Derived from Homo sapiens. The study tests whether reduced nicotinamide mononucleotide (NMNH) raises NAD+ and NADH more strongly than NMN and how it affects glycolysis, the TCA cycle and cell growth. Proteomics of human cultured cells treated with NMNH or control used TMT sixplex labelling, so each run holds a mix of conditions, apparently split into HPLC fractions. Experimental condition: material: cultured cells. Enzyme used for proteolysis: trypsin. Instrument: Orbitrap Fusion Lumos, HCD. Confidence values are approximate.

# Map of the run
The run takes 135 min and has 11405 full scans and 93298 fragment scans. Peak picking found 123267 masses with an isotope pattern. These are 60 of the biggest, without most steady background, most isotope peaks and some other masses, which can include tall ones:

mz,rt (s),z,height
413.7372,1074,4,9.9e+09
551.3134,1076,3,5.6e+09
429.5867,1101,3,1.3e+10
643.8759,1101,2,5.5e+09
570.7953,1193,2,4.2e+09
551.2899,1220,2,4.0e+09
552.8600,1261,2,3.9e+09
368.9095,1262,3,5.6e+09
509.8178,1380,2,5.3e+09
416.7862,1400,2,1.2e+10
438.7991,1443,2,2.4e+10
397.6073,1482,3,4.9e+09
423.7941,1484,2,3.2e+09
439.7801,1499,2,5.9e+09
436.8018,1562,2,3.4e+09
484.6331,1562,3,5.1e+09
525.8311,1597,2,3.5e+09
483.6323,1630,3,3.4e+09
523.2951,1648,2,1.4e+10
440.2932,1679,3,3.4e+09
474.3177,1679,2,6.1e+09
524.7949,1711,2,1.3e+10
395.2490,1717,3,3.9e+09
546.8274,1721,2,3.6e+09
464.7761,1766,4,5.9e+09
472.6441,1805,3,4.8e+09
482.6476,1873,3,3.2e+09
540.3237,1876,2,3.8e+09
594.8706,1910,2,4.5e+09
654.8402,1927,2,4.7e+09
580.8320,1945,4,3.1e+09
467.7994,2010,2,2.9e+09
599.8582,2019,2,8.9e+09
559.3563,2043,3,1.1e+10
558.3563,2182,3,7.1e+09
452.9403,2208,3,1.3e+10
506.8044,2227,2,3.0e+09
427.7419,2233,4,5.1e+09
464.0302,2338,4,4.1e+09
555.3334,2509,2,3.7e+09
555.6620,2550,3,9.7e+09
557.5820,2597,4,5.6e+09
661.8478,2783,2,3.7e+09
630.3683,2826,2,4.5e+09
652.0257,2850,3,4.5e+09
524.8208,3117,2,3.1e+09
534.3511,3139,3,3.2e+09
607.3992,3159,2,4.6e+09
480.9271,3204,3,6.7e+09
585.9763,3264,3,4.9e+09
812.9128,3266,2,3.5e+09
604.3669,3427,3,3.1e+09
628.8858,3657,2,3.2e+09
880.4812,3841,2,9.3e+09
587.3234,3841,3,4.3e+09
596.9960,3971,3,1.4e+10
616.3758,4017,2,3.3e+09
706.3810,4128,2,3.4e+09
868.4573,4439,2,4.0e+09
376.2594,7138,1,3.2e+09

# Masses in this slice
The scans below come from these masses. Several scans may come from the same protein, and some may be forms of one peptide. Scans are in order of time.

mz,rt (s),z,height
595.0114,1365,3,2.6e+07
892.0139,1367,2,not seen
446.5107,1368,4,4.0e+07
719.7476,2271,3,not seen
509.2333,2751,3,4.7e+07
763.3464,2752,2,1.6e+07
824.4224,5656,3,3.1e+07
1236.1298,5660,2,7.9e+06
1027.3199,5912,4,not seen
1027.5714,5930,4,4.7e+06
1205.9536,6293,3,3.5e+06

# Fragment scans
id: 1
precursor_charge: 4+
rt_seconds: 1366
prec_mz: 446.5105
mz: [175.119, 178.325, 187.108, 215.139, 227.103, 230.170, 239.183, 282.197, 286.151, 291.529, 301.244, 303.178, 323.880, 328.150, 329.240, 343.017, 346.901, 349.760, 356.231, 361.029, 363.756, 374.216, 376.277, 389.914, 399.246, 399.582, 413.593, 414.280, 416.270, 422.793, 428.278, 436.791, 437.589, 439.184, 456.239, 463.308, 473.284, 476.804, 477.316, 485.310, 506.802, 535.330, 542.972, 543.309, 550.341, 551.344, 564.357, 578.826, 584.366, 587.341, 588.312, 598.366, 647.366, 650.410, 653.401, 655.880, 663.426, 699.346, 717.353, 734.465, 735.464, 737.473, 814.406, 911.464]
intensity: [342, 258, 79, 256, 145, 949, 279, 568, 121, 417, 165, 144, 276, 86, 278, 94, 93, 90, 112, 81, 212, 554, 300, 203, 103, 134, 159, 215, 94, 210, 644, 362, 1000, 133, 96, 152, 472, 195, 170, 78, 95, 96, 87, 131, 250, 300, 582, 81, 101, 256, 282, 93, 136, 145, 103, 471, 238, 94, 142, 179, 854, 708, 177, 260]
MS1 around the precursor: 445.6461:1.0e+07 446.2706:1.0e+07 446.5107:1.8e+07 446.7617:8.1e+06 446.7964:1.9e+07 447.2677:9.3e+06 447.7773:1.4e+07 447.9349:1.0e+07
Best match: [+229.1629]-RK[+229.1629]EPPEDVAQR, 0.99
Ions assigned: 175.119 y1 | 227.103 EP internal | 230.170 whole tag | 286.151 y2-NH3 | 291.529 b3^3 | 303.178 y2 | 323.880 b4^3 | 356.231 b5^3 | 363.756 b2-NH3^2 | 374.216 y3 | 399.246 b6^3 | 399.582 b6^3 M+1 | 428.278 b3-NH3^2 | 436.791 b3^2 | 437.589 b7^3 | 439.184 PPED internal | 456.239 y8^2 | 473.284 y4 | 476.804 b4-NH3^2 | 584.366 K[+229.1629]EP internal | 588.312 y5 | 598.366 b6^2 | 647.366 b7-NH3^2 | 655.880 b7^2 | 699.346 y6-H2O | 717.353 y6 | 814.406 y7 | 911.464 y8

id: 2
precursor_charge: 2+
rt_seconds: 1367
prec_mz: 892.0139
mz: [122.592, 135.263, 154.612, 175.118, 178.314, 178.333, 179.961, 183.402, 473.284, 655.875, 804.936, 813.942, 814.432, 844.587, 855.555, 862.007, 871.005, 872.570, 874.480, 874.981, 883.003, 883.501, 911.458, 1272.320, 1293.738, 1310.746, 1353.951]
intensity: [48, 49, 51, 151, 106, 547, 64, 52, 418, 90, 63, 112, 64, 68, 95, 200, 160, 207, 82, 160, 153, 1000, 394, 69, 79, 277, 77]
Same neutral mass as scan 1, at another charge and at about the same time. Shared peaks include that scan's b7^2, y1, y4 and y8.
Best match: [+229.1629]-RK[+229.1629]EPPEDVAQR, 0.90
Ions assigned: 175.118 y1 | 473.284 y4 | 655.875 b7^2 | 872.570 b3 | 883.003 precursor-H2O^2 | 883.501 precursor-NH3^2 | 911.458 y8 | 1310.746 b7

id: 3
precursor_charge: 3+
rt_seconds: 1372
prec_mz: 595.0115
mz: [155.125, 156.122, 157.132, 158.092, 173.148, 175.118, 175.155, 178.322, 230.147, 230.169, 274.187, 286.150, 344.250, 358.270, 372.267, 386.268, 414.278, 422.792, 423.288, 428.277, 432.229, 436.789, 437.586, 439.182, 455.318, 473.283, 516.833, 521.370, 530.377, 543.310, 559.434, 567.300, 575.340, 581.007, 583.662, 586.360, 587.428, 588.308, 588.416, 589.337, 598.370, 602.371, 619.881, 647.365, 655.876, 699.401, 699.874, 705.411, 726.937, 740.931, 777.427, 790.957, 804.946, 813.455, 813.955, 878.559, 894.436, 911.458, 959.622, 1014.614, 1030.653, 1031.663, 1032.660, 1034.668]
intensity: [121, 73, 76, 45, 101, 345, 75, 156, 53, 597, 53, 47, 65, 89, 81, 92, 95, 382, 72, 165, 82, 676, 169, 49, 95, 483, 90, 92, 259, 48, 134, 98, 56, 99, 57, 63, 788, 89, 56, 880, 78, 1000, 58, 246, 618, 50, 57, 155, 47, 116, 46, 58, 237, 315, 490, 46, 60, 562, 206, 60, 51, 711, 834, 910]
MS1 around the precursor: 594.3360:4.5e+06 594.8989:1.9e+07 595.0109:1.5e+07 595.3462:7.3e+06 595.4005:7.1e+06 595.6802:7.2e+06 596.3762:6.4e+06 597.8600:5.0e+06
The same neutral mass as scan 1, at another charge and at about the same time. Shared peaks include scan 1's b3^2, b6^2, b7^2, y1, y4, y5 and y8.
Best match: [+229.1629]-RK[+229.1629]EPPEDVAQR, 0.99
Ions assigned: 158.092 y1-NH3 | 175.118 y1 | 230.169 whole tag | 286.150 y2-NH3 | 358.270 a1 | 372.267 b2^2 | 386.268 b1 | 428.277 b3-NH3^2 | 436.789 b3^2 | 439.182 PPED internal | 473.283 y4 | 588.308 y5 | 589.337 precursor-NH3^3 | 598.370 b6^2 | 647.365 b7-NH3^2 | 655.876 b7^2 | 705.411 b8^2 | 740.931 b9^2 | 804.946 b10^2 | 894.436 y8-NH3 | 911.458 y8

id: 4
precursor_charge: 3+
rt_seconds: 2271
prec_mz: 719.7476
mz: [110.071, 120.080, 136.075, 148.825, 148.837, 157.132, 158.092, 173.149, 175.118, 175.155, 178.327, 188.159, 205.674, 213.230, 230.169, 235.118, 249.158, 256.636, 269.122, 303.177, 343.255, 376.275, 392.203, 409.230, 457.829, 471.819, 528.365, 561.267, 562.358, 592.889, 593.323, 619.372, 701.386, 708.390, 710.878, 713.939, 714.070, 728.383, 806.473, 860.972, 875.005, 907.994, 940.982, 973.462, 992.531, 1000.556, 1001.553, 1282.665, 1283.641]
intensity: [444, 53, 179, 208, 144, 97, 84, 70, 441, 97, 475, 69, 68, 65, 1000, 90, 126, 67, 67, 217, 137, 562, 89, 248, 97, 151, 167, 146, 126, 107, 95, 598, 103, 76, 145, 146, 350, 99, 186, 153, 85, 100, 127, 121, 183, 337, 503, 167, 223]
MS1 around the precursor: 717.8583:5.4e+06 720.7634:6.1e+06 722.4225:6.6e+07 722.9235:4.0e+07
Best match: [+229.1629]-LLK[+229.1629]ELEQNANHPHR, 0.99
Ions assigned: 110.071 H immonium | 158.092 y1-NH3 | 175.118 y1 | 230.169 whole tag | 343.255 b1 | 392.203 y3-NH3 | 409.230 y3 | 471.819 b4^2 | 528.365 b5^2 | 592.889 b6^2 | 713.939 b8^2 | 714.070 precursor-NH3^3 | 806.473 b10^2 | 875.005 b11^2 | 907.994 y13^2 | 973.462 y8

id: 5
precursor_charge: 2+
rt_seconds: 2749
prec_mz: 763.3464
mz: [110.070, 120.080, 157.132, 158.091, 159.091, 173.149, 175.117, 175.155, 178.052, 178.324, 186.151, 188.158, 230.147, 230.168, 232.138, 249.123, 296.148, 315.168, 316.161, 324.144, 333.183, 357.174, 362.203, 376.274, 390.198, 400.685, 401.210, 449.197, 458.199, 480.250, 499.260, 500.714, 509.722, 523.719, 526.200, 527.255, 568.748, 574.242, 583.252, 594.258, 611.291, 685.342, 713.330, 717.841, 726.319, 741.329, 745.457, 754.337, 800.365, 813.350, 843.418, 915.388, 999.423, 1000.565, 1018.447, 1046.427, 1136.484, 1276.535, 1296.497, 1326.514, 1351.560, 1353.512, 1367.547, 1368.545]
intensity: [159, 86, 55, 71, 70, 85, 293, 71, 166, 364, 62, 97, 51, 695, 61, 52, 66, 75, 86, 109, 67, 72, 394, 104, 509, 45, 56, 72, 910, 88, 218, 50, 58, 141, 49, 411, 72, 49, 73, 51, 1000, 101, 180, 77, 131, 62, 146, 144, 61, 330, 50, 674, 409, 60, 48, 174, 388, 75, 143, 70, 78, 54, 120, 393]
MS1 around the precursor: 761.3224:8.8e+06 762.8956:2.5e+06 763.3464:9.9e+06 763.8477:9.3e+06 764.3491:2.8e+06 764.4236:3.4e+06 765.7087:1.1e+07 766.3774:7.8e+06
Best match: [+229.1629]-C[+57.0215]HWSDMFTGR, 0.99
Ions assigned: 110.070 H immonium | 120.080 F immonium | 158.091 y1-NH3 | 159.091 W immonium | 175.117 y1 | 230.168 whole tag | 232.138 y2 | 249.123 FT internal | 296.148 HW-CO internal | 316.161 y3-NH3 | 324.144 HW internal | 333.183 y3 | 362.203 a1 | 390.198 b1 | 449.197 b5-H2O^2 | 458.199 b5^2 | 480.250 y4 | 499.260 a2 | 523.719 b6^2 | 526.200 HWSD internal | 527.255 b2 | 568.748 y9^2 | 594.258 y5-NH3 | 611.291 y5 | 685.342 a3 | 713.330 b3 | 726.319 y6 | 754.337 precursor-H2O^2 | 800.365 b4 | 813.350 y7 | 915.388 b5 | 999.423 y8 | 1046.427 b6 | 1136.484 y9 | 1276.535 b8-H2O | 1351.560 b9

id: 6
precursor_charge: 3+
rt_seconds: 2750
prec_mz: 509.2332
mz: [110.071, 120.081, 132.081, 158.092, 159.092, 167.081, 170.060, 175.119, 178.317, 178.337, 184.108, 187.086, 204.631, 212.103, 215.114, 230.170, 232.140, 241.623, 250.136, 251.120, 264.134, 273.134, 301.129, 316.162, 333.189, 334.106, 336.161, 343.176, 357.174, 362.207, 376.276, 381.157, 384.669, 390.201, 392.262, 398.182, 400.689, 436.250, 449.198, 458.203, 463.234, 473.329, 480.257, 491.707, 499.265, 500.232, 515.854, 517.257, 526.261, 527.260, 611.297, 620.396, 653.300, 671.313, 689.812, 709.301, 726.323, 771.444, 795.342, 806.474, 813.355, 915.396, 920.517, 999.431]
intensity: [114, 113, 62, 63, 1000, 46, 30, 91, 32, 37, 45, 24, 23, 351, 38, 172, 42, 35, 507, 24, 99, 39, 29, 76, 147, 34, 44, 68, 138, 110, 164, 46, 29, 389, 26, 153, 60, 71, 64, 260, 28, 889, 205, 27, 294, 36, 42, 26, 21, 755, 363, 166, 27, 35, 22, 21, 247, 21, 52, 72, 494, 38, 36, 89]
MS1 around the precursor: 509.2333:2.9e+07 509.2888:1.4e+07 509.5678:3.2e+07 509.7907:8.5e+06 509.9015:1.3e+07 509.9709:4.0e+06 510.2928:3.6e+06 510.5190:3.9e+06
Same neutral mass as scan 5, at another charge and at about the same time. Recurring here: that scan's y1, y2, y3, y4, y5, y6, y7 and y8.
Best match: [+229.1629]-C[+57.0215]HWSDMFTGR, 0.99
Ions assigned: 110.071 H immonium | 120.081 F immonium | 158.092 y1-NH3 | 159.092 W immonium | 175.119 y1 | 215.114 y2-NH3 | 230.170 whole tag | 232.140 y2 | 264.134 b2^2 | 316.162 y3-NH3 | 333.189 y3 | 334.106 SDM internal | 357.174 b3^2 | 362.207 a1 | 390.201 b1 | 400.689 b4^2 | 449.198 b5-H2O^2 | 458.203 b5^2 | 463.234 y4-NH3 | 480.257 y4 | 491.707 y8-NH3^2 | 499.265 a2 | 527.260 b2 | 611.297 y5 | 709.301 y6-NH3 | 726.323 y6 | 795.342 y7-H2O | 813.355 y7 | 915.396 b5 | 999.431 y8

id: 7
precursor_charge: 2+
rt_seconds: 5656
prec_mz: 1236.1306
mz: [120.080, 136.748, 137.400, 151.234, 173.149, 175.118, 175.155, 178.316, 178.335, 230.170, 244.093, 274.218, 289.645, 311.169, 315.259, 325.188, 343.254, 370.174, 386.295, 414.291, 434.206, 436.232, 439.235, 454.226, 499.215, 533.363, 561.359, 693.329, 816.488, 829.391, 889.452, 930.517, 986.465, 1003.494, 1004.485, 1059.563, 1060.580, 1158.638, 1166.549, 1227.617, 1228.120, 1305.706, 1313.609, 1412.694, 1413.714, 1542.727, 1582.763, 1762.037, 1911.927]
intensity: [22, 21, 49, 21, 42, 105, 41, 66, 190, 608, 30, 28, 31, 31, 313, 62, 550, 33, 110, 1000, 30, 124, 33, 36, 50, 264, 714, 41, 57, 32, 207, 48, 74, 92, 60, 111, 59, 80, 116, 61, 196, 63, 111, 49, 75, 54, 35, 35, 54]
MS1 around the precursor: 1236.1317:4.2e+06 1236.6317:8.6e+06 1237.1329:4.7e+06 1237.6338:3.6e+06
Best match: [+229.1629]-IAFPSANEVFYNPVQEFNR, 0.99
Ions assigned: 120.080 F immonium | 175.118 y1 | 230.170 whole tag | 244.093 NE internal | 311.169 NPV internal | 315.259 a1 | 325.188 PVQ internal | 343.254 b1 | 370.174 PSAN internal | 386.295 a2 | 414.291 b2 | 436.232 y3 | 454.226 PVQE internal | 499.215 PSANE internal | 533.363 a3 | 561.359 b3 | 693.329 y5 | 816.488 b6 | 889.452 y7 | 930.517 b7 | 986.465 y8-NH3 | 1003.494 y8 | 1059.563 b8 | 1158.638 b9 | 1166.549 y9 | 1227.617 precursor-NH3^2 | 1305.706 b10 | 1313.609 y10 | 1412.694 y11

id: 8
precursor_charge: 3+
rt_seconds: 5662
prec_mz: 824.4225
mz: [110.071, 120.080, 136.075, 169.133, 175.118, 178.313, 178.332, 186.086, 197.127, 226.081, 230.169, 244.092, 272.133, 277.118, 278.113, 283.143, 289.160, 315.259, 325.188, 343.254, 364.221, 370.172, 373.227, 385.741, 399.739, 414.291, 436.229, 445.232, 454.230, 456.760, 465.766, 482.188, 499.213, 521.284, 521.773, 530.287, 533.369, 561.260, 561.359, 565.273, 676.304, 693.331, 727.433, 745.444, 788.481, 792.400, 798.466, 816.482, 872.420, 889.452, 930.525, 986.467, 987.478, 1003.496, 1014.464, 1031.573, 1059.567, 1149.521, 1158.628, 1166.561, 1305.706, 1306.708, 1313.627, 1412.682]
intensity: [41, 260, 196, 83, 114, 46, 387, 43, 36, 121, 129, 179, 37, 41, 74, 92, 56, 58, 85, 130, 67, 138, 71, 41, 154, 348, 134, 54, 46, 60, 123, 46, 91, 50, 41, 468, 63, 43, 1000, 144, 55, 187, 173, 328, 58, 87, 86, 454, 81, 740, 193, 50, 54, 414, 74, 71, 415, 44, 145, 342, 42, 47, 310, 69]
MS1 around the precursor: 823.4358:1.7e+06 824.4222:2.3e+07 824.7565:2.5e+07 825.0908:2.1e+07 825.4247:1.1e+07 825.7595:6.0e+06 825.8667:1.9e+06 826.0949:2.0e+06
The same neutral mass as scan 7, in a different charge state and at about the same time. The peaks in common include scan 7's b10, y1, y3, y5, y7, y8, y9 and y10.
Best match: [+229.1629]-IAFPSANEVFYNPVQEFNR, 0.99
Ions assigned: 120.080 F immonium | 136.075 Y immonium | 169.133 PV-CO internal | 175.118 y1 | 186.086 AN internal | 197.127 PV internal | 226.081 NE-H2O internal | 230.169 whole tag | 244.092 NE internal | 272.133 y2-NH3 | 277.118 EF internal | 278.113 YN internal | 283.143 y4^2 | 289.160 y2 | 315.259 a1 | 325.188 PVQ internal | 343.254 b1 | 370.172 PSAN internal | 414.291 b2 | 436.229 y3 | 445.232 y7^2 | 454.230 PVQE internal | 499.213 PSANE internal | 533.369 a3 | 561.359 b3 | 565.273 y4 | 676.304 y5-NH3 | 693.331 y5 | 727.433 b5-H2O | 745.444 b5 | 788.481 a6 | 792.400 y6 | 798.466 b6-H2O | 816.482 b6 | 872.420 y7-NH3 | 889.452 y7 | 930.525 b7 | 986.467 y8-NH3 | 987.478 y8-NH3 M+1 | 1003.496 y8 | 1031.573 a8 | 1059.567 b8 | 1158.628 b9 | 1166.561 y9 | 1305.706 b10 | 1306.708 b10 M+1 | 1313.627 y10

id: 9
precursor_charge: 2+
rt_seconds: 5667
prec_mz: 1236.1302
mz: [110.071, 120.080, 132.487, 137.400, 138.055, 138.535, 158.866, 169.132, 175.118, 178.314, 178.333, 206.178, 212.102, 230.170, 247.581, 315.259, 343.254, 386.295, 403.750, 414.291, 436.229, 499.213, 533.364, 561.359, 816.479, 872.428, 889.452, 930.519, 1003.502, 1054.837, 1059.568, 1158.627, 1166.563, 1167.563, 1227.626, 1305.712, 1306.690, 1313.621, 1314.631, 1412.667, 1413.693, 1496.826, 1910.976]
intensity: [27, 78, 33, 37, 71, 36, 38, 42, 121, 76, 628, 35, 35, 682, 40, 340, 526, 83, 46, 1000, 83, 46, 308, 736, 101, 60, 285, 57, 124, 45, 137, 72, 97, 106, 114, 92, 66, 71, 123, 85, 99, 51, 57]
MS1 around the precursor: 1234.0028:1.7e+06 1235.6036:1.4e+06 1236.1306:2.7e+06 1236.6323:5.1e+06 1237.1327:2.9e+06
The same neutral mass as scan 8, at another charge and at about the same time. Recurring here: that scan's b9, b10, y1, y3, y7, y8, y9 and y10.
Best match: [+229.1629]-IAFPSANEVFYNPVQEFNR, 0.99
Ions assigned: 120.080 F immonium | 175.118 y1 | 212.102 NP internal | 230.170 whole tag | 315.259 a1 | 343.254 b1 | 386.295 a2 | 414.291 b2 | 436.229 y3 | 499.213 PSANE internal | 533.364 a3 | 561.359 b3 | 816.479 b6 | 872.428 y7-NH3 | 889.452 y7 | 930.519 b7 | 1003.502 y8 | 1059.568 b8 | 1158.627 b9 | 1166.563 y9 | 1167.563 y9 M+1 | 1227.626 precursor-NH3^2 | 1305.712 b10 | 1313.621 y10 | 1412.667 y11

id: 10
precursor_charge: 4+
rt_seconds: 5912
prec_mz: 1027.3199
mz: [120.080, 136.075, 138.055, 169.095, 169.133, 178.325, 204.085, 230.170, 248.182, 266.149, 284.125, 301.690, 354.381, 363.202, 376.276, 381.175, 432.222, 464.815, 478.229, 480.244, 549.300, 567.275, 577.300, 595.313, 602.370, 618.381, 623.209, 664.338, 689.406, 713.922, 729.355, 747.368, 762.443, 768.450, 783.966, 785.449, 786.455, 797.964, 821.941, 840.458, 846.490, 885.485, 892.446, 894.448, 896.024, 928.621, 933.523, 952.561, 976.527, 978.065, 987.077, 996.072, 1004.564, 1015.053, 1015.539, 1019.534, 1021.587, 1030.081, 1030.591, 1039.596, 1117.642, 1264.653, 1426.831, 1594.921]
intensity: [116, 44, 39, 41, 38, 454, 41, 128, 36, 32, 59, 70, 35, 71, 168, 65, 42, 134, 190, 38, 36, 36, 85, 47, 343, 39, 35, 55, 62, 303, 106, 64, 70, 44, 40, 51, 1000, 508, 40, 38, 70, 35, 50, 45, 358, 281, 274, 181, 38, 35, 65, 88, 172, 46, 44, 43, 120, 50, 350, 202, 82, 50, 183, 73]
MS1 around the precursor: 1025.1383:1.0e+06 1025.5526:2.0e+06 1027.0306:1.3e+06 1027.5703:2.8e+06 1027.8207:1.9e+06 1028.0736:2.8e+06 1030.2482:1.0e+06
Best match: [+229.1629]-K[+229.1629]ILDPNTGEPAPVLSSPPPADVSTFLAFPSPEK[+229.1629], 0.99
Ions assigned: 120.080 F immonium | 169.095 PA internal | 230.170 whole tag | 266.149 PAP internal | 284.125 GEP internal | 301.690 y3^2 | 363.202 PPPA internal | 376.276 y1 | 381.175 PPAD internal | 464.815 b4^2 | 478.229 PPPAD internal | 480.244 PPADV internal | 567.275 PPADVS internal | 577.300 PPPADV internal | 602.370 y3 | 689.406 y4 | 713.922 b9^2 | 762.443 b10^2 | 768.450 y5-H2O | 786.455 y5 | 797.964 b11^2 | 846.490 b12^2 | 896.024 b13^2 | 928.621 b4 | 933.523 y6 | 952.561 b14^2 | 987.077 b15-H2O^2 | 996.072 b15^2 | 1004.564 y7 | 1015.053 y17^2 | 1030.591 b16-H2O^2 | 1039.596 b16^2 | 1117.642 y8 | 1426.831 b9 | 1594.921 b11

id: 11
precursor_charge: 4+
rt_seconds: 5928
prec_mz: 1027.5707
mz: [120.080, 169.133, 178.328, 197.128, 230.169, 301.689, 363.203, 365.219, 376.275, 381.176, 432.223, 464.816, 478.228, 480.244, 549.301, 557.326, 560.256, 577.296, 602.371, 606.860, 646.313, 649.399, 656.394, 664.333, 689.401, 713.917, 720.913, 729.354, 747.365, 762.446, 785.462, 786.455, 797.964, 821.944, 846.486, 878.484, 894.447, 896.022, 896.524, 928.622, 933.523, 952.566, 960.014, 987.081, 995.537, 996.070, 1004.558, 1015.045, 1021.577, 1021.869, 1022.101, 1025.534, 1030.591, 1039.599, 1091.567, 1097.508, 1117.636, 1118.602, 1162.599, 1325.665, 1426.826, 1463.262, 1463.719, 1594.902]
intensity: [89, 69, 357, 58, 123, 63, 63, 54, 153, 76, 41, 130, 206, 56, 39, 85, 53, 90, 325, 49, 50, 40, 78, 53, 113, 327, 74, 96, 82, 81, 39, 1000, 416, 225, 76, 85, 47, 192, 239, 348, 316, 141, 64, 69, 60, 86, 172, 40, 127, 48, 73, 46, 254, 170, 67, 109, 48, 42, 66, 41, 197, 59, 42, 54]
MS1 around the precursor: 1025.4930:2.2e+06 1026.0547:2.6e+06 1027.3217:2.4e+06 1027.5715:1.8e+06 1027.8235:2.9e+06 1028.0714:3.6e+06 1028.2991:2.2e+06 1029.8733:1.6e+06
Best match: [+229.1629]-K[+229.1629]ILDPNTGEPAPVLSSPPPADVSTFLAFPSPEK[+229.1629] picked at isotope +1, 0.99
Ions assigned: 120.080 F immonium | 169.133 PV-CO internal | 197.128 PV internal | 230.169 whole tag | 301.689 y3^2 | 363.203 PPPA internal | 365.219 PAPV internal | 376.275 y1 | 381.176 PPAD internal | 464.816 b4^2 | 478.228 PPPAD internal | 480.244 PPADV internal | 577.296 PPPADV internal | 602.371 y3 | 649.399 b8^2 | 689.401 y4 | 713.917 b9^2 | 762.446 b10^2 | 786.455 y5 | 797.964 b11^2 | 846.486 b12^2 | 896.022 b13^2 | 896.524 b13^2 M+1 | 928.622 b4 | 933.523 y6 | 952.566 b14^2 | 987.081 b15-H2O^2 | 1004.558 y7 | 1015.045 y17^2 | 1030.591 b16-H2O^2 | 1039.599 b16^2 | 1117.636 y8 | 1426.826 b9

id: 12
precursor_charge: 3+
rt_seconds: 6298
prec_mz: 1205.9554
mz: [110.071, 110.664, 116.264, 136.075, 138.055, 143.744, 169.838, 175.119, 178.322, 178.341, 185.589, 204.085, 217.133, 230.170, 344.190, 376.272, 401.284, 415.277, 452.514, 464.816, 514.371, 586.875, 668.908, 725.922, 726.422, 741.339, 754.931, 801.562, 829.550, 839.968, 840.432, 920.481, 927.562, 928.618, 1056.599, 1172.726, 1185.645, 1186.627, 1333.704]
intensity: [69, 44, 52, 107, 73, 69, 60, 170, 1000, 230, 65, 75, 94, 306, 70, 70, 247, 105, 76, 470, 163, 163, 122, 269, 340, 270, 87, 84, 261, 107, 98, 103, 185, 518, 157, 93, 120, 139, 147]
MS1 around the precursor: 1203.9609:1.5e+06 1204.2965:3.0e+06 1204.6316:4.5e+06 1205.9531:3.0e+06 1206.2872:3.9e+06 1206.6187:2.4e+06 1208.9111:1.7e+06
Best match: [+229.1629]-EK[+229.1629]IVPFYN[+0.9840]GGNC[+57.0215]VTDEFEEGIQDIILR picked at isotope +1, 0.85
Ions assigned: 136.075 Y immonium | 175.119 y1 | 230.170 whole tag | 401.284 y3 | 415.277 b3^2 | 464.816 b4^2 | 514.371 y4 | 586.875 b6^2 | 725.922 b8^2 | 726.422 b8^2 M+1 | 801.562 a3 | 829.550 b3 | 839.968 b11^2 | 927.562 y8 | 928.618 b4 | 1056.599 y9 | 1172.726 b6 | 1185.645 y10

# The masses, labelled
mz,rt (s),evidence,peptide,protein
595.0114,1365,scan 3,[+229.1629]-RK[+229.1629]EPPEDVAQR,TRMT1
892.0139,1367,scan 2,[+229.1629]-RK[+229.1629]EPPEDVAQR,TRMT1
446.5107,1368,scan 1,[+229.1629]-RK[+229.1629]EPPEDVAQR,TRMT1
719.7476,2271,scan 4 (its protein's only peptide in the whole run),[+229.1629]-LLK[+229.1629]ELEQNANHPHR,BAG5 (rests on one peptide)
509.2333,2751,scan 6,[+229.1629]-C[+57.0215]HWSDMFTGR,RANGAP1
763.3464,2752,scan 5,[+229.1629]-C[+57.0215]HWSDMFTGR,RANGAP1
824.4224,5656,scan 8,[+229.1629]-IAFPSANEVFYNPVQEFNR,TRMT1
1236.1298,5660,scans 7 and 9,[+229.1629]-IAFPSANEVFYNPVQEFNR,TRMT1
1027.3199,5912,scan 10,[+229.1629]-K[+229.1629]ILDPNTGEPAPVLSSPPPADVSTFLAFPSPEK[+229.1629],RANGAP1
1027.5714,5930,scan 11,[+229.1629]-K[+229.1629]ILDPNTGEPAPVLSSPPPADVSTFLAFPSPEK[+229.1629] picked at isotope +1,RANGAP1
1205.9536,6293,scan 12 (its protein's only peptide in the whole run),[+229.1629]-EK[+229.1629]IVPFYN[+0.9840]GGNC[+57.0215]VTDEFEEGIQDIILR picked at isotope +1,BAG5 (rests on one peptide)

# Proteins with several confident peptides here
- Scans 1, 2, 3, 7, 8 and 9: 2 peptides of tRNA (guanine(26)-N(2))-dimethyltransferase (TRMT1, Q9NXH9). These scans cover residues 64-82 and 587-597 of its 659 residues.
- Scans 4 and 12: 2 peptides of BAG family molecular chaperone regulator 5 (BAG5, Q9UL15). These scans cover residues 78-91 and 107-133 of its 447 residues.
- Scans 5, 6, 10 and 11: 2 peptides of Ran GTPase-activating protein 1 (RANGAP1, P46060). These scans cover residues 82-91 and 413-445 of its 587 residues.